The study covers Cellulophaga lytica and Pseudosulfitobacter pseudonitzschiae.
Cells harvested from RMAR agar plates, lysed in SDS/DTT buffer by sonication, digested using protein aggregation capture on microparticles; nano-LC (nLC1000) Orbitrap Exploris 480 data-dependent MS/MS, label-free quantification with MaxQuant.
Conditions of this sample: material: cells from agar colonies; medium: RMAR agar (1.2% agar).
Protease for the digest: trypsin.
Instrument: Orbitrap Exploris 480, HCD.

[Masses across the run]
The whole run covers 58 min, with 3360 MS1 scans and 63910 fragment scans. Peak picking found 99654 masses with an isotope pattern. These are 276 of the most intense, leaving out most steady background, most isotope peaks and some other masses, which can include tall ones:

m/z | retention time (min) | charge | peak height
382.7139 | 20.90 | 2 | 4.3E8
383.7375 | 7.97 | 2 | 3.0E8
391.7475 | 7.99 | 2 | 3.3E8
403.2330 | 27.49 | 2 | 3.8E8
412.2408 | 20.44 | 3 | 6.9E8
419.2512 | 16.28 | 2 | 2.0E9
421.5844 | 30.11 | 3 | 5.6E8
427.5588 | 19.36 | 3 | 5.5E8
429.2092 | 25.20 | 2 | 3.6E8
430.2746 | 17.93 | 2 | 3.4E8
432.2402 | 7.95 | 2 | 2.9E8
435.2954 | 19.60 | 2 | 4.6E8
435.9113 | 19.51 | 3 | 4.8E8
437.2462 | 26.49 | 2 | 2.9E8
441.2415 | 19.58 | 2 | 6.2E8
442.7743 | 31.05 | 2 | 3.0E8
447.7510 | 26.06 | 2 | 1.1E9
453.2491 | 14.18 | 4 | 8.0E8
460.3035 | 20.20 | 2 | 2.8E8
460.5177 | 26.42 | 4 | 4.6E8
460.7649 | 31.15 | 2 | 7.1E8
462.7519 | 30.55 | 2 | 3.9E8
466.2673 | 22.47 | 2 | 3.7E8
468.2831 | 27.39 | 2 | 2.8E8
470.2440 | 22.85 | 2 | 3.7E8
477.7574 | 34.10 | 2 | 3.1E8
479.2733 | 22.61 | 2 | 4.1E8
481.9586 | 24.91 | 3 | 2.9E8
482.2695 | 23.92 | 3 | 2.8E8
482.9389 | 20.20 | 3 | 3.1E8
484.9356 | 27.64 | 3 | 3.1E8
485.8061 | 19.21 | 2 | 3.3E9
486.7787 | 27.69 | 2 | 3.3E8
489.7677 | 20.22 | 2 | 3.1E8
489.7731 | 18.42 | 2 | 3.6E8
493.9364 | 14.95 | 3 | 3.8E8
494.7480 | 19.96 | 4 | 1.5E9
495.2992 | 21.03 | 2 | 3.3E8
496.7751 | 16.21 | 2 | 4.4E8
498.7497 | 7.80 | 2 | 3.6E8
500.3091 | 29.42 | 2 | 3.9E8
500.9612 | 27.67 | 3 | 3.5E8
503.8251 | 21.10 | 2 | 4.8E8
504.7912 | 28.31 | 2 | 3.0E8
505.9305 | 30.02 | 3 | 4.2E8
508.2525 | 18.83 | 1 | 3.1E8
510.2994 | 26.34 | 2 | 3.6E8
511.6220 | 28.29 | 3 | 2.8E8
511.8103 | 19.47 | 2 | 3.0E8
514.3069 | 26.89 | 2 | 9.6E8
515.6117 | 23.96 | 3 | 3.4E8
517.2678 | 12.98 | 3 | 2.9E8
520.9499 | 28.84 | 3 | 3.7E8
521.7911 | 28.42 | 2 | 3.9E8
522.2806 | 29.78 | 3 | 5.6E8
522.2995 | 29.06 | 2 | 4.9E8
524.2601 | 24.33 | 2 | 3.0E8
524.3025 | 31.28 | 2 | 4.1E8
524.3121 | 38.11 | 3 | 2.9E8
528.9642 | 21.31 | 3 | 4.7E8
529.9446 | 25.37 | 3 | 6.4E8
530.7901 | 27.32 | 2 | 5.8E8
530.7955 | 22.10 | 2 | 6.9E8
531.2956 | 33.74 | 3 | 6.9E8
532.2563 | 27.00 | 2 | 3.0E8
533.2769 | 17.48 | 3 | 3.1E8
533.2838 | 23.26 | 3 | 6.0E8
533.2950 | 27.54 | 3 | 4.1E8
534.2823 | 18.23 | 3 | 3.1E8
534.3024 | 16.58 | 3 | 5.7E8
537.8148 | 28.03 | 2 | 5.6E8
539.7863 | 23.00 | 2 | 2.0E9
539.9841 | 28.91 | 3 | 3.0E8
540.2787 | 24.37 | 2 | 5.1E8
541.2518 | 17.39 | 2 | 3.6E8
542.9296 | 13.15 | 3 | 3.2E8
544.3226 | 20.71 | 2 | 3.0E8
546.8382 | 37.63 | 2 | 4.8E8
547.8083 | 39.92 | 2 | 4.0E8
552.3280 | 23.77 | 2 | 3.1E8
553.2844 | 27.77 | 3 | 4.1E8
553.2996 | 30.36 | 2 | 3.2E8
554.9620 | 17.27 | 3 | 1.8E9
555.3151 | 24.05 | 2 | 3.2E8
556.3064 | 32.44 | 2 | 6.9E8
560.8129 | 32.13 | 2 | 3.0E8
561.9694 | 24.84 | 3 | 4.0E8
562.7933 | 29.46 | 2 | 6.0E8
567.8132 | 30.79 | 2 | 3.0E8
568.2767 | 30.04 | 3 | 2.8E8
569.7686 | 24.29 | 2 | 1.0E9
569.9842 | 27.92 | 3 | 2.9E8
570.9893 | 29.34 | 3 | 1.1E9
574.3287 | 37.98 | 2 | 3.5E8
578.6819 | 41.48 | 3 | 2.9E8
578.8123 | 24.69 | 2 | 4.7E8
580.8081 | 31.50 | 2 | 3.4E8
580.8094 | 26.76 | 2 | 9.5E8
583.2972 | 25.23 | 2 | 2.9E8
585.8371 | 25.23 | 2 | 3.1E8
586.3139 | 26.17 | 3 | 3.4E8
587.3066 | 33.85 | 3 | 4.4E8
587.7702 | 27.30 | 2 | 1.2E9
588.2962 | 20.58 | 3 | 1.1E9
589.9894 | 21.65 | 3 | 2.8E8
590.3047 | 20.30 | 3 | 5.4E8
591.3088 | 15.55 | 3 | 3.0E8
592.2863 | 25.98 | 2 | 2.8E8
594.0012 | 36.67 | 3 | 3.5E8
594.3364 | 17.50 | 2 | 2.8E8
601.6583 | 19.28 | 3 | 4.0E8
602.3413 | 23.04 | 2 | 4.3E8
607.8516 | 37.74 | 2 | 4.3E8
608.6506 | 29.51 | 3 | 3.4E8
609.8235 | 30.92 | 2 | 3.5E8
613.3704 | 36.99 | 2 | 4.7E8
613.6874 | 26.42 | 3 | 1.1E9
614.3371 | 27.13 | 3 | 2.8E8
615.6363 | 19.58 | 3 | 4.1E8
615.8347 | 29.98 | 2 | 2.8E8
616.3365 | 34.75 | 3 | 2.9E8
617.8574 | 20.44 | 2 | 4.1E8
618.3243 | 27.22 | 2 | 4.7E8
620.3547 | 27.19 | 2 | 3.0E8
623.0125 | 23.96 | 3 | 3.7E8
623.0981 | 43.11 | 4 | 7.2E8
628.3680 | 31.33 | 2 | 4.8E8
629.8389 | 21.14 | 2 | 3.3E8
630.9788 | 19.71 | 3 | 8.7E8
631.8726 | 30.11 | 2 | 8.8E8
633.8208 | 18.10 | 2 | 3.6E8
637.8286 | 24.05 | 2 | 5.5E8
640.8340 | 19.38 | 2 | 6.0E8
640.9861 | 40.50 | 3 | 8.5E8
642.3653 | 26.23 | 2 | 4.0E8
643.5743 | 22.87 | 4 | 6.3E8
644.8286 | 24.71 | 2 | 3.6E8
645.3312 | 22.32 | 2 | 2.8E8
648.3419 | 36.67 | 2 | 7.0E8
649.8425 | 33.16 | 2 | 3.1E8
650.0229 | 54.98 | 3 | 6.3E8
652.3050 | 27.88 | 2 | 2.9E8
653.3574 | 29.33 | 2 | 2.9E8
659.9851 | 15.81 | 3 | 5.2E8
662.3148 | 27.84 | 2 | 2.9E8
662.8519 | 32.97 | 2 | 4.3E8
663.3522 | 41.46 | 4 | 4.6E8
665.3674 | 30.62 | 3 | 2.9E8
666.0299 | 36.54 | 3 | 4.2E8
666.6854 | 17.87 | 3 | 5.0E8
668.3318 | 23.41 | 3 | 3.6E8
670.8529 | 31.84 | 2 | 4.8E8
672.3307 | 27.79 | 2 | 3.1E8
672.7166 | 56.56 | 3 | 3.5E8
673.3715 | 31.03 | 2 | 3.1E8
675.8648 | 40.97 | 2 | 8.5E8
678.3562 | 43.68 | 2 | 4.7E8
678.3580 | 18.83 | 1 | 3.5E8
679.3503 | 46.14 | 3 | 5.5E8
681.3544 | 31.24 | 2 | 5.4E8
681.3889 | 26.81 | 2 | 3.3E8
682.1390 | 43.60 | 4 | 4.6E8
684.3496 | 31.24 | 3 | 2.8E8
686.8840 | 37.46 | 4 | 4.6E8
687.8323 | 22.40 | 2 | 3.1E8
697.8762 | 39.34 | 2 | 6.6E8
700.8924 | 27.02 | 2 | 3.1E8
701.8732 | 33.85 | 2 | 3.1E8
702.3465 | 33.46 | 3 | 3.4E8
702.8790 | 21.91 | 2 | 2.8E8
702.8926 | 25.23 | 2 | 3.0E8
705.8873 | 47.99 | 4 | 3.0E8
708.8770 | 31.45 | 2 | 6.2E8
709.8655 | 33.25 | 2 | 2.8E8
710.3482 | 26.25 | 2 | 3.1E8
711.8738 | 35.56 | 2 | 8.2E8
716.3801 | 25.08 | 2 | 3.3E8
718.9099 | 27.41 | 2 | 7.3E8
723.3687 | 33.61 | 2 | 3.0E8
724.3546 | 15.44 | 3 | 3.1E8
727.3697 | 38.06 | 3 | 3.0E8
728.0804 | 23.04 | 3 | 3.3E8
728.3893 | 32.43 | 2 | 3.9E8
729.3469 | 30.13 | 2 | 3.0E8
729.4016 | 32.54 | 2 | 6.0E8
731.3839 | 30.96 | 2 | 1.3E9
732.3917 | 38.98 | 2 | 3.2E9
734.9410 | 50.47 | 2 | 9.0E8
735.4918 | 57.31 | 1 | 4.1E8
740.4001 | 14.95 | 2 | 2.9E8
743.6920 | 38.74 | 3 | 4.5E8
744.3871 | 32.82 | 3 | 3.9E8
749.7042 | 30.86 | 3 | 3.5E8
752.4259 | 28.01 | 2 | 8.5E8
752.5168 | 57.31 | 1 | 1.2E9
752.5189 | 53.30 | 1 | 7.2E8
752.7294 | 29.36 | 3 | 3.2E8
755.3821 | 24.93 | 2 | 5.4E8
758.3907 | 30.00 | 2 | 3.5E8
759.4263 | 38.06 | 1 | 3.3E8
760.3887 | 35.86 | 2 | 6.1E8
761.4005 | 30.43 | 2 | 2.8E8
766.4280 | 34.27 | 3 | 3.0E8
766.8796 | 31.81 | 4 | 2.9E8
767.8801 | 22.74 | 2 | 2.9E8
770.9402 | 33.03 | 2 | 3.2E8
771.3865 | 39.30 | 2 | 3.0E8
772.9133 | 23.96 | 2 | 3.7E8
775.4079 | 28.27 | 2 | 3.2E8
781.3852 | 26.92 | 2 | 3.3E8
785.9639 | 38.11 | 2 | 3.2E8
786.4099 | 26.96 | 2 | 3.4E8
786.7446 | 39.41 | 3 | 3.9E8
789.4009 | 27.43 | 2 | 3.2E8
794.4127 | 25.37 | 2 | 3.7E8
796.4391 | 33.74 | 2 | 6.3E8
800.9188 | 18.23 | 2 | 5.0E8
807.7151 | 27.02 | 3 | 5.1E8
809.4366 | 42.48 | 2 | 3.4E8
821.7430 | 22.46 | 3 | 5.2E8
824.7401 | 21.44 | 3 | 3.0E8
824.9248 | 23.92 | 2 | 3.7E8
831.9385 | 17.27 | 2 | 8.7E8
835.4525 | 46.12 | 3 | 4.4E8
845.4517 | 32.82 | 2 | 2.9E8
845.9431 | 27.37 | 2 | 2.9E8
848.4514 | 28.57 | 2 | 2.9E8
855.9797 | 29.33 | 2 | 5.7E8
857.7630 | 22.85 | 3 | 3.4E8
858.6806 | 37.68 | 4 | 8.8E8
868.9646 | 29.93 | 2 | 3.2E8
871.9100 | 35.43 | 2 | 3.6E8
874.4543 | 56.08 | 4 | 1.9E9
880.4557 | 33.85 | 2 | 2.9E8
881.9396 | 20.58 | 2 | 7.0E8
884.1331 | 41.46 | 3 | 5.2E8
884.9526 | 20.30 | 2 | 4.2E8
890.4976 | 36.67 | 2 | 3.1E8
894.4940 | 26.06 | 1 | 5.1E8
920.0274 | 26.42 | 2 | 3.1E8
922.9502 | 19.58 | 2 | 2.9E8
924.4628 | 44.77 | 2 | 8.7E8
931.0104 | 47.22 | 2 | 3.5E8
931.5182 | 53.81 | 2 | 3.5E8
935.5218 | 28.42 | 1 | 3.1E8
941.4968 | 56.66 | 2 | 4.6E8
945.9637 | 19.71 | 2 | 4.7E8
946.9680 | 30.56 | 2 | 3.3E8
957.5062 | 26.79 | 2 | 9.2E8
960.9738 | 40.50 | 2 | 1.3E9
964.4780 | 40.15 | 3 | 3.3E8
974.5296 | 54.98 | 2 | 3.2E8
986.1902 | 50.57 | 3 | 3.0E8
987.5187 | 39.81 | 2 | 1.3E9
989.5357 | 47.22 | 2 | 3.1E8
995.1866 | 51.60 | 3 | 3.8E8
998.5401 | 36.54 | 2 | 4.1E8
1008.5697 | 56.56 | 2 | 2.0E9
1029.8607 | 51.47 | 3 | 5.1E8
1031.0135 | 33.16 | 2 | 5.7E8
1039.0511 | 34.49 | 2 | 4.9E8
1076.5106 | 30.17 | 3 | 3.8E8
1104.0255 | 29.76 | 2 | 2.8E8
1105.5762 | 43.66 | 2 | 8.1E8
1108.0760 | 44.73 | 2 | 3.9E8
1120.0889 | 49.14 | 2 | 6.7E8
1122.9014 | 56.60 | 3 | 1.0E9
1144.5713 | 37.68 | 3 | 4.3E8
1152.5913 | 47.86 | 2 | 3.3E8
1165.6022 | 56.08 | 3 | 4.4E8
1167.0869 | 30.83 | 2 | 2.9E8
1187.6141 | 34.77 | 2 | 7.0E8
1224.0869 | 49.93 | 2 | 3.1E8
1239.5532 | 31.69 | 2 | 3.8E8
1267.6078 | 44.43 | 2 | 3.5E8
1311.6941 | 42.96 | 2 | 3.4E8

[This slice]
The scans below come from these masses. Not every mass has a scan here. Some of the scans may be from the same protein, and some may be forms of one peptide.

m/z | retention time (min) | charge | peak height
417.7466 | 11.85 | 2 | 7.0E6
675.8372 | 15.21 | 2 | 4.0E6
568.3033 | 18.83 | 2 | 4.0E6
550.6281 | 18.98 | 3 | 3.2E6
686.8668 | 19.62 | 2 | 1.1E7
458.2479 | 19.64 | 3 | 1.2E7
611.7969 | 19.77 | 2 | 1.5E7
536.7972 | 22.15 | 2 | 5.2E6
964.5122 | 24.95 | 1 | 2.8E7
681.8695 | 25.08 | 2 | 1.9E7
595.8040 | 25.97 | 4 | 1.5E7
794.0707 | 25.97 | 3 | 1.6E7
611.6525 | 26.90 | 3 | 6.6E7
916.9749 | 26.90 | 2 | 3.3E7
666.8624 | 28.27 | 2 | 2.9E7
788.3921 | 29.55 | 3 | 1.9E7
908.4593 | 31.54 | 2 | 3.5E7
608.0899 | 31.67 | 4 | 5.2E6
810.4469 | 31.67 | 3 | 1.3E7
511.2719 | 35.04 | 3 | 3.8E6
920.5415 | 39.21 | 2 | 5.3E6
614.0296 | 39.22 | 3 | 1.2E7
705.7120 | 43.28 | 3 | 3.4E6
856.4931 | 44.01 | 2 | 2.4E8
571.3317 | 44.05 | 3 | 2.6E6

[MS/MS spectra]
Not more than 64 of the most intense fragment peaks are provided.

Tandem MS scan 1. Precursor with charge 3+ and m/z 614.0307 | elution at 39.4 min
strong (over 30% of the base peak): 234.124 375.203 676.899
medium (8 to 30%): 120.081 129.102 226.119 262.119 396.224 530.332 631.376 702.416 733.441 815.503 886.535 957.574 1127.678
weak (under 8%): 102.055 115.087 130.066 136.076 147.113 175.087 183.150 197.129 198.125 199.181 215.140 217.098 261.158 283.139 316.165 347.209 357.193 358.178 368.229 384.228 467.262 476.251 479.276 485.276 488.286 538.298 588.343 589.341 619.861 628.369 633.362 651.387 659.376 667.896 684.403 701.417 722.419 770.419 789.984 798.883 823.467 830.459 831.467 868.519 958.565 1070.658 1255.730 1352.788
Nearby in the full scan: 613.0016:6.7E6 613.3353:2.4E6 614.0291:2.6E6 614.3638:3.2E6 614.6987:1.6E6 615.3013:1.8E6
Peptide candidates:
1) NFLIPQGLAALATPSAKK [0.99]
Protein: Large ribosomal subunit protein bL9 (rplI, F0RHN5)
Peak labels:
* 120.08 = imm F
* 129.10 = y1-H2O
* 147.11 = y1
* 198.13 = internal-PQ-CO
* 226.12 = internal-PQ
* 234.12 = a2
* 261.16 = internal-FL
* 262.12 = b2
* 283.14 = internal-PQG
* 347.21 = a3
* 357.19 = b3-H2O
* 358.18 = b3-NH3
* 375.20 = b3
* 396.22 = internal-IPQG
* 467.26 = internal-PQGLA
* 488.29 = b4
* 530.33 = y5
* 538.30 = internal-PQGLAA
* 619.86 = y13-NH3^2
* 628.37 = y13^2
* 631.38 = y6
* 667.90 = y14-H2O^2
* 676.90 = y14^2
* 684.40 = y7-H2O
* 702.42 = y7
* 733.44 = y15^2
* 770.42 = b7
* 789.98 = y16^2
* 815.50 = y8
* 868.52 = y9-H2O
* 886.54 = y9
* 957.57 = y10
* 1070.66 = y11
* 1127.68 = y12
* 1255.73 = y13
* 1352.79 = y14

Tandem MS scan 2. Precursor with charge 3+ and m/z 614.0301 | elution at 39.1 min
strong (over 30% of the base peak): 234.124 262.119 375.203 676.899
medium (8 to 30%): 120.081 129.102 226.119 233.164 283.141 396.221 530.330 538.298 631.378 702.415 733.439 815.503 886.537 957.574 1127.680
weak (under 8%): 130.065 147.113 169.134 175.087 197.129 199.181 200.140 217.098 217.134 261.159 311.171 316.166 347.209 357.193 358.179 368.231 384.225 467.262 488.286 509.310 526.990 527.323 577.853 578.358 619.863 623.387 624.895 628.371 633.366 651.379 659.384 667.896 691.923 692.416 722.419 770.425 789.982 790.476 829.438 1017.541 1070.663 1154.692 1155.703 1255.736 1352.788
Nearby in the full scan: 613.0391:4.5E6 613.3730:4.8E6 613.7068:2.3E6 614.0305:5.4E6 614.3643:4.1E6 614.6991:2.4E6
The same precursor as scan 1 and at about the same time. The peaks in common include scan 1's y11, y12, y13, y13^2, y14, y14^2, y15^2 and y16^2.
Peptide candidates:
1) NFLIPQGLAALATPSAKK [0.99]
Protein: Large ribosomal subunit protein bL9 (rplI, F0RHN5)
Peak labels:
* 120.08 = imm F
* 129.10 = y1-H2O
* 147.11 = y1
* 200.14 = internal-AK
* 226.12 = internal-PQ
* 233.16 = internal-FL-CO
* 234.12 = a2
* 261.16 = internal-FL
* 262.12 = b2
* 283.14 = internal-PQG
* 347.21 = a3
* 357.19 = b3-H2O
* 358.18 = b3-NH3
* 375.20 = b3
* 384.23 = internal-PSAK
* 396.22 = internal-IPQG
* 467.26 = internal-PQGLA
* 488.29 = b4
* 526.99 = y16^3
* 527.32 = y11-NH3^2
* 530.33 = y5
* 538.30 = internal-PQGLAA
* 619.86 = y13-NH3^2
* 628.37 = y13^2
* 631.38 = y6
* 667.90 = y14-H2O^2
* 676.90 = y14^2
* 702.42 = y7
* 733.44 = y15^2
* 770.43 = b7
* 789.98 = y16^2
* 815.50 = y8
* 886.54 = y9
* 957.57 = y10
* 1070.66 = y11
* 1127.68 = y12
* 1255.74 = y13
* 1352.79 = y14

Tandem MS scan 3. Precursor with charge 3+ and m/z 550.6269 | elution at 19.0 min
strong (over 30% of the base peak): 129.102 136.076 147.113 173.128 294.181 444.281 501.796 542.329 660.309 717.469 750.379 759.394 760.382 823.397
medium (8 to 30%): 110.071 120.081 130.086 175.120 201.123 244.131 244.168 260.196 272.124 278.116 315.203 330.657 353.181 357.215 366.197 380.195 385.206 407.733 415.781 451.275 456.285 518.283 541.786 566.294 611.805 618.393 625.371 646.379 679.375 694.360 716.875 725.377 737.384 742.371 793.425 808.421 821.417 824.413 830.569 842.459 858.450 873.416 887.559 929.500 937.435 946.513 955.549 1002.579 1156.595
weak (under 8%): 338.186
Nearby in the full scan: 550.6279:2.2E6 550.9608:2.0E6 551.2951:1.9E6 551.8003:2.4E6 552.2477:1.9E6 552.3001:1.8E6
Peptide candidates:
1) TVVKNHYANTLDFK [0.99]
Protein: Deoxyuridine 5'-triphosphate nucleotidohydrolase (Celly_1507, F0R9J9)
Peak labels:
* 110.07 = imm H
* 120.08 = imm F
* 129.10 = y1-H2O
* 130.09 = y1-NH3
* 136.08 = imm Y
* 147.11 = y1
* 173.13 = a2
* 201.12 = b2
* 294.18 = y2
* 542.33 = b5
* 725.38 = y12^2
* 737.38 = y6
* 808.42 = y7
* 842.46 = b7

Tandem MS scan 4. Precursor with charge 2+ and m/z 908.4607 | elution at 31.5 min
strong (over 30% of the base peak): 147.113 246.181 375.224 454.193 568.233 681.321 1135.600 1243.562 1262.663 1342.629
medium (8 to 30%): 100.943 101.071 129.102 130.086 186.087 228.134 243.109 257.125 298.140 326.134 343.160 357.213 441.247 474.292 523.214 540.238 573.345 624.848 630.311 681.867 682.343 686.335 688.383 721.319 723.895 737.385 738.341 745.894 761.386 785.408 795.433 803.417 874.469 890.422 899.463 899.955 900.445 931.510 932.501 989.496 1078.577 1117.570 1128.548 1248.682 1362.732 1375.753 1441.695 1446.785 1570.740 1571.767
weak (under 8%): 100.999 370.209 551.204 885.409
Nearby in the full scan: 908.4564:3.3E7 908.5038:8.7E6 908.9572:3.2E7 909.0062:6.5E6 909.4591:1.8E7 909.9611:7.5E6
Peptide candidates:
1) (pyro)-QDVQNLGFKDDVVEVK [0.99]
Protein: Large ribosomal subunit protein bL9 (rplI, F0RHN5)
Peak labels:
* 101.07 = imm Q
* 129.10 = y1-H2O
* 130.09 = y1-NH3
* 147.11 = y1
* 228.13 = internal-VQ
* 243.11 = internal-QN
* 246.18 = y2
* 298.14 = a3
* 326.13 = b3
* 343.16 = internal-DVQ
* 357.21 = y3-H2O
* 375.22 = y3
* 454.19 = b4
* 474.29 = y4
* 540.24 = a5
* 551.20 = b5-NH3
* 568.23 = b5
* 624.85 = y11^2
* 681.32 = b6
* 681.87 = y12^2
* 688.38 = y6
* 721.32 = b7-NH3
* 737.39 = y13-NH3^2
* 738.34 = b7
* 745.89 = y13^2
* 785.41 = y7-H2O
* 795.43 = y14^2
* 803.42 = y7
* 885.41 = b8
* 899.46 = precursor-H2O^2
* 899.96 = precursor-NH3^2
* 931.51 = y8
* 1078.58 = y9
* 1135.60 = y10
* 1243.56 = b11
* 1248.68 = y11
* 1342.63 = b12
* 1362.73 = y12
* 1441.70 = b13
* 1570.74 = b14
Apparently also in the isolation window: GQAIALGLEDKFPEVTK (2+), giving b2 186.09, b3 257.13, b4 370.21, b5 441.25, y11 1262.66, y12 1375.75, y13 1446.79

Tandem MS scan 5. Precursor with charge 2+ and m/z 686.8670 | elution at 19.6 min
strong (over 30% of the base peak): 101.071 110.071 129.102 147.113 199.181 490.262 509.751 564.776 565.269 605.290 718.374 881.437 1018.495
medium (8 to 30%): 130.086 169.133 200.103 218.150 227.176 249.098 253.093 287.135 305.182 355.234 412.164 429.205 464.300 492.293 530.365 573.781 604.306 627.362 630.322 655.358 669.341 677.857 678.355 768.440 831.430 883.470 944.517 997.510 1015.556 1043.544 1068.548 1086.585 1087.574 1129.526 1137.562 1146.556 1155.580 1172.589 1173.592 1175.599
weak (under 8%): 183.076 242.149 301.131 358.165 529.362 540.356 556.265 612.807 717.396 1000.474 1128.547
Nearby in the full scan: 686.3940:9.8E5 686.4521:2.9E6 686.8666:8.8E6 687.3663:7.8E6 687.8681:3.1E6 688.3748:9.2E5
Peptide candidates:
1) TGQAAINLTAEQR [0.90]
Protein: OmpA/MotB domain protein (Celly_1129, F0RFK9)
Peak labels:
* 101.07 = imm Q
* 287.14 = b3
* 429.21 = b5
* 604.31 = y5
* 677.86 = precursor-H2O^2
* 678.36 = precursor-NH3^2
* 717.40 = y6
* 831.43 = y7
* 944.52 = y8
* 1015.56 = y9
* 1086.59 = y10

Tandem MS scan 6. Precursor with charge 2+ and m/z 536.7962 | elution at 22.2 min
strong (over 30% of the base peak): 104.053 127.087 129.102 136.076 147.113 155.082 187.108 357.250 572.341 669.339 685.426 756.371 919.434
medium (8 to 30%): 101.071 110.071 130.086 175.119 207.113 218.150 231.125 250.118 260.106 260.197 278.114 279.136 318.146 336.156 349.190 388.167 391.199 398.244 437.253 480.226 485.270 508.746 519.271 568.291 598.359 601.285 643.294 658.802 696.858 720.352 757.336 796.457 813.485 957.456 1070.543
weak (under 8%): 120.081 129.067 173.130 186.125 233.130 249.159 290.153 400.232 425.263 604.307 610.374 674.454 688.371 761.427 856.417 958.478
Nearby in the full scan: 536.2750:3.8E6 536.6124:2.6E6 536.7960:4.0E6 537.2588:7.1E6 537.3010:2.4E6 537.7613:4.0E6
Peptide candidates:
1) AGMQLSQPLK [0.99]
Protein: Deoxyuridine 5'-triphosphate nucleotidohydrolase (Celly_1507, F0R9J9)
Peak labels:
* 101.07 = a2
* 104.05 = imm M
* 129.07 = b2
* 129.10 = y1-H2O
* 130.09 = y1-NH3
* 147.11 = y1
* 260.11 = b3
* 260.20 = y2
* 357.25 = y3
* 388.17 = b4
* 398.24 = y7-H2O^2
* 572.34 = y5
* 685.43 = y6
* 796.46 = y7-NH3
* 813.49 = y7

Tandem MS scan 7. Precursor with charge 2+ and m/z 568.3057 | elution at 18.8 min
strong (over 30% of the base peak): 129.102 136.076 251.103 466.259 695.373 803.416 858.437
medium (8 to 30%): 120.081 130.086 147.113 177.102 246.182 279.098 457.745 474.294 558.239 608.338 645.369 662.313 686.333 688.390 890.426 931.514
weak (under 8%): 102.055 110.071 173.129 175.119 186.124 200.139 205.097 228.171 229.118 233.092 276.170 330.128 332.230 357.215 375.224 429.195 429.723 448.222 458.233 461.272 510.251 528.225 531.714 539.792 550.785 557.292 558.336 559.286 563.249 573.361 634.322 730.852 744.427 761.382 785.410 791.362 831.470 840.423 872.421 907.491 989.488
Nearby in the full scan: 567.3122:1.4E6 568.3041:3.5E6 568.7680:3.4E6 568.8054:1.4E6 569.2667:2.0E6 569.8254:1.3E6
Relative to scan 4, the neutral mass is about 680.31 Da lighter. Shared peaks include scan 4's y1, y2, y3, y4, y6, y7 and y8. Shifted by that mass: that scan's b8 to 205.10 (b2 here), b11 to 563.25 (b5 here), b12 to 662.31 (b6 here), b13 to 761.38 (b7 here), b14 to 890.43 (b8 here).
Peptide candidates:
1) GFKDDVVEVK [0.99]
Protein: Large ribosomal subunit protein bL9 (rplI, F0RHN5)
Peak labels:
* 102.06 = imm E
* 120.08 = imm F
* 129.10 = y1-H2O
* 130.09 = y1-NH3
* 147.11 = y1
* 177.10 = a2
* 205.10 = b2
* 228.17 = y2-H2O
* 229.12 = internal-VE
* 246.18 = y2
* 276.17 = internal-FK
* 330.13 = internal-DDV
* 357.22 = y3-H2O
* 375.22 = y3
* 429.20 = internal-DDVV
* 448.22 = b4
* 457.75 = y8-NH3^2
* 466.26 = y8^2
* 474.29 = y4
* 539.79 = y9^2
* 563.25 = b5
* 573.36 = y5
* 634.32 = a6
* 662.31 = b6
* 688.39 = y6
* 761.38 = b7
* 785.41 = y7-H2O
* 803.42 = y7
* 872.42 = b8-H2O
* 890.43 = b8
* 931.51 = y8
* 989.49 = b9

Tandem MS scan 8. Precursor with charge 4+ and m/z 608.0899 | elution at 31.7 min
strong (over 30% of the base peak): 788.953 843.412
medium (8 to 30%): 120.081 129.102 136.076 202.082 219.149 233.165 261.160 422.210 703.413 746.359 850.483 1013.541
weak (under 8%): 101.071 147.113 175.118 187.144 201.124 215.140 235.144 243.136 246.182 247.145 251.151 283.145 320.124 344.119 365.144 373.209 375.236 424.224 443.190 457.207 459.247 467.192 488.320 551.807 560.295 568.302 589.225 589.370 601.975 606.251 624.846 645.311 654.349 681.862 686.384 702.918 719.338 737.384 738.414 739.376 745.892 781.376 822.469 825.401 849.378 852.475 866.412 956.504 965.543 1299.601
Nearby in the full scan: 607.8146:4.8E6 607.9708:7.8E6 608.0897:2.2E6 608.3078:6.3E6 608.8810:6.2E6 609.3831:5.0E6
Compared with scan 4, this peptide measures about 613.42 Da heavier. The peaks in common include scan 4's y1, y2, y11^2, y12^2 and y13^2.
Peptide candidates:
1) ELILKQDVQNLGFKDDVVEVK [0.90]
Protein: Large ribosomal subunit protein bL9 (rplI, F0RHN5)
Peak labels:
* 101.07 = imm Q
* 120.08 = imm F
* 129.10 = y1-H2O
* 147.11 = y1
* 215.14 = a2
* 243.14 = b2
* 246.18 = y2
* 568.30 = y10^2
* 624.85 = y11^2
* 654.35 = y17^3
* 681.86 = y12^2
* 737.38 = y13-NH3^2
* 745.89 = y13^2
* 822.47 = b7-H2O
Apparently also in the isolation window: LFYVDNNIPTADFHR (3+), giving y1 175.12, b2 261.16, b3 424.22, y3 459.25, y5 645.31, y6 746.36, y7 843.41, y11 1299.60

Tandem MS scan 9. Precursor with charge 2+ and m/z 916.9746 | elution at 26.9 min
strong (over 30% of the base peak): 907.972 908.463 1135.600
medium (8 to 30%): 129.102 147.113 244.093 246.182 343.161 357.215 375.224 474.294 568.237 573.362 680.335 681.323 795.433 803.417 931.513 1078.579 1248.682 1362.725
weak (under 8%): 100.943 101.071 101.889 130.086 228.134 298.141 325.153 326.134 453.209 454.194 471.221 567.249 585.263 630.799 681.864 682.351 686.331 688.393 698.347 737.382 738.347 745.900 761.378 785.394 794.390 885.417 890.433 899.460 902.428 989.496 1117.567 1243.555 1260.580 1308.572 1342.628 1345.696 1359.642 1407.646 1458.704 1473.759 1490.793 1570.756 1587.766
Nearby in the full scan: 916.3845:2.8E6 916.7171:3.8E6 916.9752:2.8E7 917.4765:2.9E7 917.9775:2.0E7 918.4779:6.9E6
Compared with scan 4, this peptide measures about 17.03 Da heavier. Recurring here: scan 4's y8, y9, y10, y11, y12, y12^2, y13^2 and y14^2. Moved by the same mass: that scan's b3 to 343.16, b4 to 471.22, b5 to 585.26, b6 to 698.35, b8 to 902.43.
Peptide candidates:
1) QDVQNLGFKDDVVEVK [0.99]
Protein: Large ribosomal subunit protein bL9 (rplI, F0RHN5)
Peak labels:
* 101.07 = a1
* 129.10 = y1-H2O
* 130.09 = y1-NH3
* 147.11 = y1
* 228.13 = internal-VQ
* 244.09 = b2
* 246.18 = y2
* 325.15 = b3-H2O
* 326.13 = b3-NH3
* 343.16 = b3
* 357.22 = y3-H2O
* 375.22 = y3
* 453.21 = b4-H2O
* 454.19 = b4-NH3
* 471.22 = b4
* 474.29 = y4
* 567.25 = b5-H2O
* 568.24 = b5-NH3
* 573.36 = y5
* 585.26 = b5
* 630.80 = b11^2
* 680.34 = b12^2
* 681.32 = b6-NH3
* 681.86 = y12^2
* 688.39 = y6
* 698.35 = b6
* 737.38 = y13-NH3^2
* 738.35 = b7-NH3
* 745.90 = y13^2
* 794.39 = b14^2
* 795.43 = y14^2
* 803.42 = y7
* 885.42 = b8-NH3
* 902.43 = b8
* 907.97 = precursor-H2O^2
* 908.46 = precursor-NH3^2
* 931.51 = y8
* 1078.58 = y9
* 1135.60 = y10
* 1243.56 = b11-NH3
* 1248.68 = y11
* 1260.58 = b11
* 1342.63 = b12-NH3
* 1345.70 = y12-NH3
* 1359.64 = b12
* 1362.73 = y12
* 1473.76 = y13-NH3
* 1490.79 = y13
* 1570.76 = b14-NH3
* 1587.77 = b14

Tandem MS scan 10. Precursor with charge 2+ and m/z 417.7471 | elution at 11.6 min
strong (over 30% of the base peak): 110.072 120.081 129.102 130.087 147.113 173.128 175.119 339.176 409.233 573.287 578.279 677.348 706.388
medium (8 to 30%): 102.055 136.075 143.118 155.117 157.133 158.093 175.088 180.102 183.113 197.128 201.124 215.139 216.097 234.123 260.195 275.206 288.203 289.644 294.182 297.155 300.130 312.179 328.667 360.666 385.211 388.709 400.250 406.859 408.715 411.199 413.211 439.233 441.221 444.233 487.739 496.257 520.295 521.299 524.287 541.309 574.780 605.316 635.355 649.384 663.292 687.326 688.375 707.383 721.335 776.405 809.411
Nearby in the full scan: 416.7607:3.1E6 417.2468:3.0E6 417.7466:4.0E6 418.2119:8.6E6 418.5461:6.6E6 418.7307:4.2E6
Peptide candidates:
1) KANNLFK [0.99]
Protein: Deoxyuridine 5'-triphosphate nucleotidohydrolase (Celly_1507, F0R9J9)
Peak labels:
* 120.08 = imm F
* 129.10 = y1-H2O
* 130.09 = y1-NH3
* 147.11 = y1
* 183.11 = b2-NH3
* 294.18 = y2
* 297.16 = b3-NH3
* 300.13 = internal-ANN
* 409.23 = precursor-NH3^2
* 411.20 = b4-NH3
* 413.21 = internal-ANNL
* 521.30 = y4
* 524.29 = b5-NH3
* 541.31 = b5
* 635.36 = y5
* 688.38 = b6
* 706.39 = y6

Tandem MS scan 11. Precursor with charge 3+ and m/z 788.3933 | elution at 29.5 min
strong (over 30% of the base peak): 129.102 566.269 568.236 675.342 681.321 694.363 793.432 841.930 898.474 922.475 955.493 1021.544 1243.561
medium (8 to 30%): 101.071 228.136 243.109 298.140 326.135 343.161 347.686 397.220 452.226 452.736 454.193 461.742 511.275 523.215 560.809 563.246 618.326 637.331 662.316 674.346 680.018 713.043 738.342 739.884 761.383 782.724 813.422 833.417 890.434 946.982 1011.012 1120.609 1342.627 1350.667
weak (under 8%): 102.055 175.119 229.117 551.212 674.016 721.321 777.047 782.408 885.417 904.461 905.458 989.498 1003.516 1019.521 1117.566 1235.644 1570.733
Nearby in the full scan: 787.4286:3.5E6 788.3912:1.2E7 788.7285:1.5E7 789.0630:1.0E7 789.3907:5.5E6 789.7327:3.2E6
Relative to scan 4, this peptide measures about 547.25 Da heavier. The peaks in common include that scan's b4, b5, b6, b7, b8, b11, b12 and b14. Shifted by that mass: that scan's y1 to 694.36 (y6 here), y2 to 793.43 (y7 here), y3 to 922.48 (y8 here), y4 to 1021.54 (y9 here), y6 to 1235.64 (y11 here).
Peptide candidates:
1) (pyro)-QDVQNLGFKDDVVEVKNGYGR [0.99]
Protein: Large ribosomal subunit protein bL9 (rplI, F0RHN5)
Peak labels:
* 101.07 = imm Q
* 102.06 = imm E
* 175.12 = y1
* 228.14 = internal-VQ
* 229.12 = internal-VE
* 243.11 = internal-QN
* 298.14 = a3
* 326.14 = b3
* 343.16 = internal-DVQ
* 347.69 = y6^2
* 397.22 = y7^2
* 452.23 = y4
* 452.74 = y8-H2O^2
* 454.19 = b4
* 461.74 = y8^2
* 511.28 = y9^2
* 551.21 = b5-NH3
* 560.81 = y10^2
* 566.27 = y5
* 568.24 = b5
* 618.33 = y11^2
* 680.02 = y18^3
* 681.32 = b6
* 694.36 = y6
* 713.04 = y19^3
* 721.32 = b7-NH3
* 738.34 = b7
* 739.88 = y13^2
* 782.72 = precursor-NH3^3
* 793.43 = y7
* 813.42 = y14^2
* 833.42 = y15-NH3^2
* 841.93 = y15^2
* 885.42 = b8
* 898.47 = y16^2
* 904.46 = y8-H2O
* 905.46 = y8-H2O iso1
* 922.48 = y8
* 946.98 = y17-NH3^2
* 955.49 = y17^2
* 1011.01 = y18-NH3^2
* 1019.52 = y18^2
* 1021.54 = y9
* 1117.57 = y20-H2O^2
* 1120.61 = y10
* 1235.64 = y11
* 1243.56 = b11
* 1342.63 = b12
* 1350.67 = y12
* 1570.73 = b14

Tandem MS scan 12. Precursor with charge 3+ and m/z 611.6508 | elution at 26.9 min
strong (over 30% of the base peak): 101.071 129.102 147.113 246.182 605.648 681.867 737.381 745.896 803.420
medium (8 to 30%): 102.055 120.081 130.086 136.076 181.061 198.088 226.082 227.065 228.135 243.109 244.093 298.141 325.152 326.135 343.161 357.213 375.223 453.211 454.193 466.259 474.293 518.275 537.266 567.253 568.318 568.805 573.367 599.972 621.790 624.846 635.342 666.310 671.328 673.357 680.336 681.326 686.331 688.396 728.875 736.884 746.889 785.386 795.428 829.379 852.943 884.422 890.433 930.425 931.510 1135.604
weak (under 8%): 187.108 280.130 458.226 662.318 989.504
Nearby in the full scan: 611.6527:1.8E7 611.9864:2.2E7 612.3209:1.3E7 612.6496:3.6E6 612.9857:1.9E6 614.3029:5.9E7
Same neutral mass as scan 9, in a different charge state and at about the same time. Recurring here: that scan's y4, y5, y7, y8, y10, y12^2, y13^2 and y14^2.
Peptide candidates:
1) QDVQNLGFKDDVVEVK [0.99]
Protein: Large ribosomal subunit protein bL9 (rplI, F0RHN5)
Peak labels:
* 101.07 = a1
* 102.06 = imm E
* 120.08 = imm F
* 129.10 = y1-H2O
* 130.09 = y1-NH3
* 147.11 = y1
* 226.08 = b2-H2O
* 227.07 = b2-NH3
* 228.14 = internal-VQ
* 243.11 = internal-QN
* 244.09 = b2
* 246.18 = y2
* 325.15 = b3-H2O
* 326.14 = b3-NH3
* 343.16 = b3
* 357.21 = y3-H2O
* 375.22 = y3
* 453.21 = b4-H2O
* 454.19 = b4-NH3
* 458.23 = internal-KDDV
* 466.26 = y8^2
* 474.29 = y4
* 567.25 = b5-H2O
* 573.37 = y5
* 605.65 = precursor-H2O^3
* 621.79 = b11-H2O^2
* 624.85 = y11^2
* 671.33 = b12-H2O^2
* 673.36 = y12-NH3^2
* 680.34 = b12^2
* 681.33 = b6-NH3
* 681.87 = y12^2
* 737.38 = y13-NH3^2
* 745.90 = y13^2
* 785.39 = b14-H2O^2
* 795.43 = y14^2
* 803.42 = y7
* 852.94 = y15^2
* 884.42 = b8-H2O
* 931.51 = y8
* 1135.60 = y10

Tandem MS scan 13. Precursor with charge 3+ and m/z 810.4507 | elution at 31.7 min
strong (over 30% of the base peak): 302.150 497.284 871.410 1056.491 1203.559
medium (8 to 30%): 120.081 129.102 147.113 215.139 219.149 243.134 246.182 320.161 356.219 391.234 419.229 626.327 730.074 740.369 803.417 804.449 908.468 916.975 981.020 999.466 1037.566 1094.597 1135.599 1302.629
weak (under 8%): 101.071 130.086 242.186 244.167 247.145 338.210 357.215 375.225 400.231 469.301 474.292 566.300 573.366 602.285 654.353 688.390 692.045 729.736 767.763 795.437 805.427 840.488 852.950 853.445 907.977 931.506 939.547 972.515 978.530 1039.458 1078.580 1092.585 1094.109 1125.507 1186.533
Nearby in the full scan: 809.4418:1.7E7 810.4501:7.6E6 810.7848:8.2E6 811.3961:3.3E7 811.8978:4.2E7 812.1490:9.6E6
The same neutral mass as scan 8, in a different charge state and at about the same time. The peaks in common include scan 8's b2, y1 and y2.
Peptide candidates:
1) ELILKQDVQNLGFKDDVVEVK [0.99]
Protein: Large ribosomal subunit protein bL9 (rplI, F0RHN5)
Peak labels:
* 101.07 = imm Q
* 120.08 = imm F
* 129.10 = y1-H2O
* 130.09 = y1-NH3
* 147.11 = y1
* 215.14 = a2
* 243.13 = b2
* 246.18 = y2
* 338.21 = b3-H2O
* 356.22 = b3
* 357.22 = y3-H2O
* 375.23 = y3
* 469.30 = b4
* 474.29 = y4
* 573.37 = y5
* 688.39 = y6
* 692.05 = y18^3
* 729.74 = y19^3
* 730.07 = y19^3 iso1
* 795.44 = y14^2
* 803.42 = y7
* 804.45 = precursor-H2O^3
* 840.49 = b7
* 852.95 = y15^2
* 853.45 = y15^2 iso1
* 907.98 = y16-H2O^2
* 908.47 = y16-NH3^2
* 916.98 = y16^2
* 931.51 = y8
* 939.55 = b8
* 972.52 = y17-NH3^2
* 978.53 = b17^2
* 981.02 = y17^2
* 1037.57 = y18^2
* 1078.58 = y9
* 1092.59 = b19^2
* 1094.11 = y19^2
* 1135.60 = y10
Apparently also in the isolation window: ATFVFGQMNEPPGAR (2+), giving b3 320.16, y4 400.23, b4 419.23, y5 497.28, b5 566.30, y6 626.33, y7 740.37, y8 871.41, y9 999.47, y10 1056.49, b10 1125.51, y11 1203.56, y12 1302.63

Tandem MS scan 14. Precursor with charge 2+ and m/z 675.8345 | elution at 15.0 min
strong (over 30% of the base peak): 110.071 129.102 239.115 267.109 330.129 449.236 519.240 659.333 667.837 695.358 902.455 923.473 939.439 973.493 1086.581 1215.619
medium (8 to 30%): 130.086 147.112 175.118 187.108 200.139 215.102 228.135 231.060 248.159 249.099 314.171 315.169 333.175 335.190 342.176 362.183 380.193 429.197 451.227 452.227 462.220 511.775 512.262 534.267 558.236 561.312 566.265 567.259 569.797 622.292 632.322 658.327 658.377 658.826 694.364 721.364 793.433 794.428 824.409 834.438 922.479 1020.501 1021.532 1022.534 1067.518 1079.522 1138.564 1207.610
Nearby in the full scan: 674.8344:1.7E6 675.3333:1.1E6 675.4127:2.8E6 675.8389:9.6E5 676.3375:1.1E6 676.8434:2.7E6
Relative to scan 11, the neutral mass is about 1012.50 Da lighter. The peaks in common include that scan's y1, y4, y5, y6, y7, y8 and y9. Moved by the same mass: scan 11's b11 to 231.06 (b2 here), b12 to 330.13 (b3 here), b14 to 558.24 (b5 here).
Peptide candidates:
1) DDVVEVKNGYGR [0.90]
Protein: Large ribosomal subunit protein bL9 (rplI, F0RHN5)
Peak labels:
* 175.12 = y1
* 231.06 = b2
* 330.13 = b3
* 429.20 = b4
* 452.23 = y4
* 558.24 = b5
* 566.27 = y5
* 694.36 = y6
* 793.43 = y7
* 922.48 = y8
* 939.44 = b9-NH3
* 1021.53 = y9

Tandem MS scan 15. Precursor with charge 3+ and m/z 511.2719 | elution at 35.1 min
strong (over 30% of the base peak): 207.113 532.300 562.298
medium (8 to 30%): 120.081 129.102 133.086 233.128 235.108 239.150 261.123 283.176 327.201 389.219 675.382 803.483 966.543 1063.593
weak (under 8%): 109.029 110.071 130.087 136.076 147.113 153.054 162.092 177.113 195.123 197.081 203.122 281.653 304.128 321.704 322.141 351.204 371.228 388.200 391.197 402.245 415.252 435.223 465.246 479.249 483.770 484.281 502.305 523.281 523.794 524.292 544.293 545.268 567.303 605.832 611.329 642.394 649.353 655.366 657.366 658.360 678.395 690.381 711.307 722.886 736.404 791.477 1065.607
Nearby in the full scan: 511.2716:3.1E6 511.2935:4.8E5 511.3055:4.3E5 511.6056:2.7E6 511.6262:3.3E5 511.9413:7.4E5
Peptide candidates:
1) SFSFPYKIPNGFK [0.99]
Protein: Deoxyuridine 5'-triphosphate nucleotidohydrolase (Celly_1507, F0R9J9)
Peak labels:
* 120.08 = imm F
* 129.10 = y1-H2O
* 130.09 = y1-NH3
* 136.08 = imm Y
* 147.11 = y1
* 207.11 = a2
* 233.13 = y4^2
* 235.11 = b2
* 261.12 = internal-PY
* 281.65 = y5^2
* 304.13 = b3-H2O
* 322.14 = b3
* 351.20 = y3
* 389.22 = internal-PYK
* 402.25 = y7^2
* 465.25 = y4
* 483.77 = y8^2
* 502.31 = internal-PYKI
* 523.79 = y9-NH3^2
* 524.29 = y9-NH3^2 iso1
* 532.30 = y9^2
* 545.27 = y5-NH3
* 562.30 = y5
* 605.83 = y10^2
* 649.35 = y11^2
* 658.36 = y6-NH3
* 675.38 = y6
* 711.31 = b6-H2O
* 722.89 = y12^2
* 803.48 = y7
* 966.54 = y8
* 1063.59 = y9

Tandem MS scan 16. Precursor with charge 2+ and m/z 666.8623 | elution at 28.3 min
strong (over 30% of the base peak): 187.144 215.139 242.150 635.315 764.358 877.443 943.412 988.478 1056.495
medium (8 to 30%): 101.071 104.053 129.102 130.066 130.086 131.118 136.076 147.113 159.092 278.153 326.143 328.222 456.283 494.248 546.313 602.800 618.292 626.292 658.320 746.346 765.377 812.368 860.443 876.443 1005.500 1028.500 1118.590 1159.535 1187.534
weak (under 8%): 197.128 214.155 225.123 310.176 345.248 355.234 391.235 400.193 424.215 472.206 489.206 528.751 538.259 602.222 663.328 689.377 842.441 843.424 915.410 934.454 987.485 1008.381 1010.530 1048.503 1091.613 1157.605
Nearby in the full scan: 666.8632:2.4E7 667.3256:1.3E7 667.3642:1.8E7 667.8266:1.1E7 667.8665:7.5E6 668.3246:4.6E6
Peptide candidates:
1) TLLQIEPNNYK [0.99]
Protein: Deoxyuridine 5'-triphosphate nucleotidohydrolase (Celly_1507, F0R9J9)
Peak labels:
* 101.07 = imm Q
* 129.10 = y1-H2O
* 130.09 = y1-NH3
* 136.08 = imm Y
* 147.11 = y1
* 187.14 = a2
* 197.13 = b2-H2O
* 214.16 = internal-LQ-CO
* 215.14 = b2
* 242.15 = internal-LQ
* 310.18 = y2
* 326.14 = internal-PNN
* 328.22 = b3
* 355.23 = internal-LLQ
* 424.22 = y3
* 456.28 = b4
* 489.21 = internal-PNNY
* 494.25 = y8-H2O^2
* 538.26 = y4
* 618.29 = y5-NH3
* 635.32 = y5
* 746.35 = y6-H2O
* 764.36 = y6
* 877.44 = y7
* 987.49 = y8-H2O
* 988.48 = y8-NH3
* 1005.50 = y8
* 1118.59 = y9
Apparently also in the isolation window: ENRPEWMIMK (2+), giving y2 278.15, y3 391.24, b3 400.19, b5 626.29, b6 812.37, y7 934.45, b7 943.41, b8 1056.50, b9 1187.53

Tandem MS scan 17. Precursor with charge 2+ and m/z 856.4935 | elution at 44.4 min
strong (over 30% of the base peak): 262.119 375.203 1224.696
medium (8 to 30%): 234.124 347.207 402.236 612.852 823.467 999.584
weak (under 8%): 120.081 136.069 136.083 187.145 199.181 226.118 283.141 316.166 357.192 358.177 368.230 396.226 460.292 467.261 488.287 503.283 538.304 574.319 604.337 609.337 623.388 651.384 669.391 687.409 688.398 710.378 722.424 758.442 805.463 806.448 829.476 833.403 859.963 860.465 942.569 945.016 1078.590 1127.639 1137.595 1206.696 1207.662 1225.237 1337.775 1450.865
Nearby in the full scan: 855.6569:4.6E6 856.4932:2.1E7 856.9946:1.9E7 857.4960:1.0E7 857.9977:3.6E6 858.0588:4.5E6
Compared with scan 2, the neutral mass is about 128.10 Da lighter. Shared peaks include scan 2's b2, b3 and b4. Shifted by that mass: that scan's y5 to 402.24 (y4 here), y6 to 503.28 (y5 here), y7 to 574.32 (y6 here), y8 to 687.41 (y7 here), y9 to 758.44 (y8 here).
Peptide candidates:
1) NFLIPQGLAALATPSAK [0.99]
Protein: Large ribosomal subunit protein bL9 (rplI, F0RHN5)
Peak labels:
* 120.08 = imm F
* 226.12 = internal-PQ
* 234.12 = a2
* 262.12 = b2
* 283.14 = internal-PQG
* 347.21 = a3
* 357.19 = b3-H2O
* 358.18 = b3-NH3
* 375.20 = b3
* 396.23 = internal-IPQG
* 402.24 = y4
* 460.29 = a4
* 467.26 = internal-PQGLA
* 488.29 = b4
* 503.28 = y5
* 574.32 = y6
* 604.34 = y13-NH3^2
* 612.85 = y13^2
* 669.39 = y14^2
* 687.41 = y7
* 758.44 = y8
* 829.48 = y9
* 942.57 = y10
* 999.58 = y11
* 1127.64 = y12
* 1207.66 = y13-NH3
* 1224.70 = y13
* 1337.78 = y14
* 1450.87 = y15

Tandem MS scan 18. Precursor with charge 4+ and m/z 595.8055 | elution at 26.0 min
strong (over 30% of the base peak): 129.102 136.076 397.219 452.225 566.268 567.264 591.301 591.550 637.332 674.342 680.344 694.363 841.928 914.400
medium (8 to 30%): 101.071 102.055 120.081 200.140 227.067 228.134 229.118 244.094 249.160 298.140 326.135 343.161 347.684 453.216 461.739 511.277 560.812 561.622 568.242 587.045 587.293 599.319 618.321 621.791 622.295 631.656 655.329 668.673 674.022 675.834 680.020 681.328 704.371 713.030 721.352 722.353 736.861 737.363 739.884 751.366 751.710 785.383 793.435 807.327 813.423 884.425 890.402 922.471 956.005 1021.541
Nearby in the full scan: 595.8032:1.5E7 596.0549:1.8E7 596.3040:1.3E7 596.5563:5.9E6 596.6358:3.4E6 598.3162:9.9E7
Compared with scan 11, this peptide measures about 17.03 Da heavier. Recurring here: scan 11's y9^2, y10^2, y11^2, y13^2, y14^2, y15^2, y18^3 and y19^3. Moved by the same mass: scan 11's b3 to 343.16.
Peptide candidates:
1) QDVQNLGFKDDVVEVKNGYGR [0.99]
Protein: Large ribosomal subunit protein bL9 (rplI, F0RHN5)
Peak labels:
* 101.07 = a1
* 102.06 = imm E
* 120.08 = imm F
* 136.08 = imm Y
* 200.14 = internal-VQ-CO
* 227.07 = b2-NH3
* 228.13 = internal-VQ
* 229.12 = internal-VE
* 244.09 = b2
* 326.14 = b3-NH3
* 343.16 = b3
* 347.68 = y6^2
* 397.22 = y7^2
* 452.23 = y4
* 453.22 = b4-H2O
* 461.74 = y8^2
* 511.28 = y9^2
* 560.81 = y10^2
* 561.62 = y15^3
* 566.27 = y5
* 568.24 = b5-NH3
* 591.30 = precursor-H2O^4
* 591.55 = precursor-NH3^4
* 599.32 = y16^3
* 618.32 = y11^2
* 621.79 = b11-H2O^2
* 622.30 = b11-NH3^2
* 637.33 = y17^3
* 675.83 = y12^2
* 680.02 = y18^3
* 680.34 = b6-H2O
* 681.33 = b6-NH3
* 694.36 = y6
* 713.03 = y19^3
* 721.35 = b13-NH3^2
* 737.36 = b7-H2O
* 739.88 = y13^2
* 785.38 = b14-H2O^2
* 793.44 = y7
* 813.42 = y14^2
* 841.93 = y15^2
* 884.43 = b8-H2O
* 922.47 = y8
* 1021.54 = y9

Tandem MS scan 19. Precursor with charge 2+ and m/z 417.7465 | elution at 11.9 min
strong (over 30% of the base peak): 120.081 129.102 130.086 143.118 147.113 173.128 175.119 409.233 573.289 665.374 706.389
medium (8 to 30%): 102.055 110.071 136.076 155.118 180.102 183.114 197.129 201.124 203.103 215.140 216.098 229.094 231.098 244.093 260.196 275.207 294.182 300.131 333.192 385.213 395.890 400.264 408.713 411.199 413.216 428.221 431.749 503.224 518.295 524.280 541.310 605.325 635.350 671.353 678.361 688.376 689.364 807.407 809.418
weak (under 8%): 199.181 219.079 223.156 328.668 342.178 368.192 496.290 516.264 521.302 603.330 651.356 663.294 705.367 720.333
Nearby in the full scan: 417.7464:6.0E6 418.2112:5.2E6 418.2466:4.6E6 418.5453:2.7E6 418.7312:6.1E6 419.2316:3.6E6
The same precursor as scan 10 and at about the same time. The peaks in common include that scan's b5, b6, y1, y2, y4, y5 and y6.
Peptide candidates:
1) KANNLFK [0.99]
Protein: Deoxyuridine 5'-triphosphate nucleotidohydrolase (Celly_1507, F0R9J9)
Peak labels:
* 120.08 = imm F
* 129.10 = y1-H2O
* 130.09 = y1-NH3
* 147.11 = y1
* 183.11 = b2-NH3
* 294.18 = y2
* 300.13 = internal-ANN
* 342.18 = internal-NNL
* 409.23 = precursor-NH3^2
* 411.20 = b4-NH3
* 413.22 = internal-ANNL
* 428.22 = b4
* 521.30 = y4
* 524.28 = b5-NH3
* 541.31 = b5
* 635.35 = y5
* 671.35 = b6-NH3
* 688.38 = b6
* 689.36 = y6-NH3
* 706.39 = y6

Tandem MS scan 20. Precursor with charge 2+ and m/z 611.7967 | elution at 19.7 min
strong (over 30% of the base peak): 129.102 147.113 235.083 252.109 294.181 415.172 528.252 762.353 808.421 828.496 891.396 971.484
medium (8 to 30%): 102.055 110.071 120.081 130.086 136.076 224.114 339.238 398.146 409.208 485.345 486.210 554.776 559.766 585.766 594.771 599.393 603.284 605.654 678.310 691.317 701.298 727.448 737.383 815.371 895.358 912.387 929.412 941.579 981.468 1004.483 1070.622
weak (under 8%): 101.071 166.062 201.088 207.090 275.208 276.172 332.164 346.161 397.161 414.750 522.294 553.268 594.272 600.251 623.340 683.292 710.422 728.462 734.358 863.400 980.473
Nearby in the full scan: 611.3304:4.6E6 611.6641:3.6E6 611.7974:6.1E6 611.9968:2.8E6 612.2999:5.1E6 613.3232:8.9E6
Relative to scan 3, the neutral mass is about 427.28 Da lighter. Shared peaks include scan 3's y1, y2, y6 and y7. Moved by the same mass: scan 3's b7 to 415.17 (b3 here).
Peptide candidates:
1) NHYANTLDFK [0.99]
Protein: Deoxyuridine 5'-triphosphate nucleotidohydrolase (Celly_1507, F0R9J9)
Peak labels:
* 110.07 = imm H
* 120.08 = imm F
* 129.10 = y1-H2O
* 130.09 = y1-NH3
* 136.08 = imm Y
* 147.11 = y1
* 224.11 = a2
* 235.08 = b2-NH3
* 252.11 = b2
* 276.17 = y2-H2O
* 294.18 = y2
* 397.16 = b3-H2O
* 398.15 = b3-NH3
* 409.21 = y3
* 415.17 = b3
* 486.21 = b4
* 522.29 = y4
* 554.78 = y9^2
* 600.25 = b5
* 603.28 = precursor-NH3^2
* 623.34 = y5
* 683.29 = b6-H2O
* 701.30 = b6
* 737.38 = y6
* 808.42 = y7
* 912.39 = b8-NH3
* 929.41 = b8
* 971.48 = y8
Apparently also in the isolation window: NRQEYAELTQNPLKK (3+), giving y2 275.21, y4 485.35, b4 528.25, b5 691.32, y6 727.45, b6 762.35, y7 828.50, b7 891.40, y8 941.58, b8 1004.48, y9 1070.62

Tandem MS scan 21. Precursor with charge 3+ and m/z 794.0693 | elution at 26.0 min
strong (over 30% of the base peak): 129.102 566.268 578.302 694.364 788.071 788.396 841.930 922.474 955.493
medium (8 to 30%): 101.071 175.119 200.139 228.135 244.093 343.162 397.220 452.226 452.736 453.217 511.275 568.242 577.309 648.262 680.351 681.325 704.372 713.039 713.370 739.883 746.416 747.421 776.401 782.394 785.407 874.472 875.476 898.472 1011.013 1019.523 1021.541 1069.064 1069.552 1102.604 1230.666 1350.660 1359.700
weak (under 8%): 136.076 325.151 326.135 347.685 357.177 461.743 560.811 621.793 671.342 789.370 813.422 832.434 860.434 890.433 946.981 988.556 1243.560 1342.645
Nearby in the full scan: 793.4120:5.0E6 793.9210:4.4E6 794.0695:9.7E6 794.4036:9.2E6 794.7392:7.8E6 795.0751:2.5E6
The same neutral mass as scan 18, in a different charge state and at about the same time. The peaks in common include that scan's y8^2, y9, y9^2, y10^2, y13^2, y14^2, y15^2 and y19^3.
Peptide candidates:
1) QDVQNLGFKDDVVEVKNGYGR [0.99]
Protein: Large ribosomal subunit protein bL9 (rplI, F0RHN5)
Peak labels:
* 101.07 = a1
* 136.08 = imm Y
* 175.12 = y1
* 200.14 = internal-VQ-CO
* 228.14 = internal-VQ
* 244.09 = b2
* 325.15 = b3-H2O
* 326.14 = b3-NH3
* 343.16 = b3
* 347.69 = y6^2
* 397.22 = y7^2
* 452.23 = y4
* 452.74 = y8-H2O^2
* 461.74 = y8^2
* 511.28 = y9^2
* 560.81 = y10^2
* 566.27 = y5
* 568.24 = b5-NH3
* 621.79 = b11-H2O^2
* 681.33 = b6-NH3
* 694.36 = y6
* 713.04 = y19^3
* 713.37 = y19^3 iso1
* 739.88 = y13^2
* 776.40 = y7-NH3
* 788.07 = precursor-H2O^3
* 788.40 = precursor-NH3^3
* 813.42 = y14^2
* 841.93 = y15^2
* 898.47 = y16^2
* 922.47 = y8
* 946.98 = y17-NH3^2
* 955.49 = y17^2
* 1011.01 = y18-NH3^2
* 1019.52 = y18^2
* 1021.54 = y9
* 1069.06 = y19^2
* 1102.60 = y10-H2O
* 1243.56 = b11-NH3
* 1350.66 = y12

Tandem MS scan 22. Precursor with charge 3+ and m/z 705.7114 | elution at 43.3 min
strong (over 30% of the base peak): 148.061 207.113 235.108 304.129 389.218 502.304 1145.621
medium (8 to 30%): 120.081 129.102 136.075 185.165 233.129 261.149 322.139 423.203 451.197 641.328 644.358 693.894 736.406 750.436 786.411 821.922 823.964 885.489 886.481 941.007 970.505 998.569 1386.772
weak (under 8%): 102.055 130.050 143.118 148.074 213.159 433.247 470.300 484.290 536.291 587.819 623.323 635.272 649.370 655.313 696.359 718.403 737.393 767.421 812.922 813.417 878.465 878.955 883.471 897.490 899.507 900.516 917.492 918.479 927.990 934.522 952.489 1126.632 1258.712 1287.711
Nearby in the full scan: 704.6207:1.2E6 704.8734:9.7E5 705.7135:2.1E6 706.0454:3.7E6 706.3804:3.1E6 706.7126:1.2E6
Against scan 15, this peptide measures about 583.32 Da heavier. The peaks in common include that scan's b2 and b3. Moved by the same mass, divided by the ion's charge: scan 15's y3 to 934.52 (y8 here), y5 to 1145.62 (y10 here), y6 to 1258.71 (y11 here), y7 to 1386.77 (y12 here), y7^2 to 693.89 (y12^2 here).
Peptide candidates:
1) SFSFPYKIPNGFKEIVLE [0.99]
Protein: Deoxyuridine 5'-triphosphate nucleotidohydrolase (Celly_1507, F0R9J9)
Peak labels:
* 102.06 = imm E
* 120.08 = imm F
* 130.05 = y1-H2O
* 136.08 = imm Y
* 148.06 = y1
* 185.17 = internal-IV-CO
* 207.11 = a2
* 213.16 = internal-IV
* 235.11 = b2
* 261.15 = y2
* 304.13 = b3-H2O
* 322.14 = b3
* 389.22 = internal-PYK
* 451.20 = b4-H2O
* 470.30 = internal-KEIV
* 502.30 = internal-PYKI
* 536.29 = internal-FPYK
* 693.89 = y12^2
* 812.92 = b14-H2O^2
* 813.42 = b14-NH3^2
* 821.92 = b14^2
* 823.96 = y14^2
* 878.47 = b15^2
* 897.49 = y15^2
* 917.49 = y8-NH3
* 927.99 = b16^2
* 934.52 = y8
* 941.01 = y16^2
* 952.49 = b8-H2O
* 970.51 = b8
* 1145.62 = y10
* 1258.71 = y11
* 1386.77 = y12

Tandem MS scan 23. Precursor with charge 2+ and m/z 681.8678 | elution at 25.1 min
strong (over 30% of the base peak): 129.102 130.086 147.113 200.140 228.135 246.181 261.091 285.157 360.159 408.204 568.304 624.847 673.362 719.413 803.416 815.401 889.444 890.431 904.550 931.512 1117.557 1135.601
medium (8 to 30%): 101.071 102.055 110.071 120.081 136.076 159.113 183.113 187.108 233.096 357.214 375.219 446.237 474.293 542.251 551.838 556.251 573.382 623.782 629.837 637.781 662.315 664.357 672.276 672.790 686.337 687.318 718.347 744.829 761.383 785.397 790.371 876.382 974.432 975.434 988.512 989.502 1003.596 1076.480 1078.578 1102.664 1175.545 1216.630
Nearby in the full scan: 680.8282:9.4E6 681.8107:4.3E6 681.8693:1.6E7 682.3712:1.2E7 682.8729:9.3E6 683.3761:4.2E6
Compared with scan 7, this peptide measures about 227.12 Da heavier. Shared peaks include that scan's y1, y2, y4, y7 and y8. Shifted by that mass: scan 7's b5 to 790.37 (b7 here), b6 to 889.44 (b8 here), b7 to 988.51 (b9 here), b8 to 1117.56 (b10 here), b9 to 1216.63 (b11 here).
Peptide candidates:
1) NLGFKDDVVEVK [0.99]
Protein: Large ribosomal subunit protein bL9 (rplI, F0RHN5)
Peak labels:
* 102.06 = imm E
* 120.08 = imm F
* 129.10 = y1-H2O
* 130.09 = y1-NH3
* 147.11 = y1
* 200.14 = a2
* 228.14 = b2
* 246.18 = y2
* 285.16 = b3
* 357.21 = y3-H2O
* 474.29 = y4
* 568.30 = y10^2
* 624.85 = y11^2
* 673.36 = precursor-NH3^2
* 790.37 = b7
* 803.42 = y7
* 889.44 = b8
* 931.51 = y8
* 988.51 = b9
* 1078.58 = y9
* 1117.56 = b10
* 1135.60 = y10
* 1216.63 = b11

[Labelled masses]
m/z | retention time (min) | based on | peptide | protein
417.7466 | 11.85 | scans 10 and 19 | KANNLFK | Deoxyuridine 5'-triphosphate nucleotidohydrolase (F0R9J9)
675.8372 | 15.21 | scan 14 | DDVVEVKNGYGR | rplI
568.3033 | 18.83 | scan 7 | GFKDDVVEVK | rplI
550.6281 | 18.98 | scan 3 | TVVKNHYANTLDFK | Deoxyuridine 5'-triphosphate nucleotidohydrolase (F0R9J9)
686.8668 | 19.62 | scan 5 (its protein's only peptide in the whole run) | TGQAAINLTAEQR | OmpA/MotB domain protein (F0RFK9) (rests on one peptide)
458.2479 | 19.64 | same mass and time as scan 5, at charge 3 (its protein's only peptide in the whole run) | TGQAAINLTAEQR | OmpA/MotB domain protein (F0RFK9) (rests on one peptide)
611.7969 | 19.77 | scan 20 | NHYANTLDFK | Deoxyuridine 5'-triphosphate nucleotidohydrolase (F0R9J9)
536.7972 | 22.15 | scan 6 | AGMQLSQPLK | Deoxyuridine 5'-triphosphate nucleotidohydrolase (F0R9J9)
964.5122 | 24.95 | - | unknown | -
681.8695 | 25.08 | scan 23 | NLGFKDDVVEVK | rplI
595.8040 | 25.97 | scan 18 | QDVQNLGFKDDVVEVKNGYGR | rplI
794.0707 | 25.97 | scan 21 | QDVQNLGFKDDVVEVKNGYGR | rplI
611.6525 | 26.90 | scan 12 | QDVQNLGFKDDVVEVK | rplI
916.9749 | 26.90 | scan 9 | QDVQNLGFKDDVVEVK | rplI
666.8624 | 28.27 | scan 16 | TLLQIEPNNYK | Deoxyuridine 5'-triphosphate nucleotidohydrolase (F0R9J9)
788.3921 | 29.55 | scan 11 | (pyro)-QDVQNLGFKDDVVEVKNGYGR | rplI
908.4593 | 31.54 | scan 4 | (pyro)-QDVQNLGFKDDVVEVK | rplI
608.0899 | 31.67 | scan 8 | ELILKQDVQNLGFKDDVVEVK | rplI
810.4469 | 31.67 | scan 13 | ELILKQDVQNLGFKDDVVEVK | rplI
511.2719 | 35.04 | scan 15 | SFSFPYKIPNGFK | Deoxyuridine 5'-triphosphate nucleotidohydrolase (F0R9J9)
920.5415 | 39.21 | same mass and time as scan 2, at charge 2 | NFLIPQGLAALATPSAKK | rplI
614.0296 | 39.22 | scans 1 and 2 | NFLIPQGLAALATPSAKK | rplI
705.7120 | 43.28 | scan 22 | SFSFPYKIPNGFKEIVLE | Deoxyuridine 5'-triphosphate nucleotidohydrolase (F0R9J9)
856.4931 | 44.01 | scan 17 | NFLIPQGLAALATPSAK | rplI
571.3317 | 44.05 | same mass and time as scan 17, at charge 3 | NFLIPQGLAALATPSAK | rplI

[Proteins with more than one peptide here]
- Scans 1, 2, 4, 7, 8, 9, 11, 12, 13, 14, 17, 18, 21 and 23: 8 peptides of Large ribosomal subunit protein bL9 (rplI, F0RHN5). These scans cover residues 2-45 of its 150 residues.
- Scans 3, 6, 10, 15, 16, 19, 20 and 22: 7 peptides of Deoxyuridine 5'-triphosphate nucleotidohydrolase (Celly_1507, F0R9J9). These scans cover residues 44-57, 169-186, 188-197 and 245-262 of its 262 residues.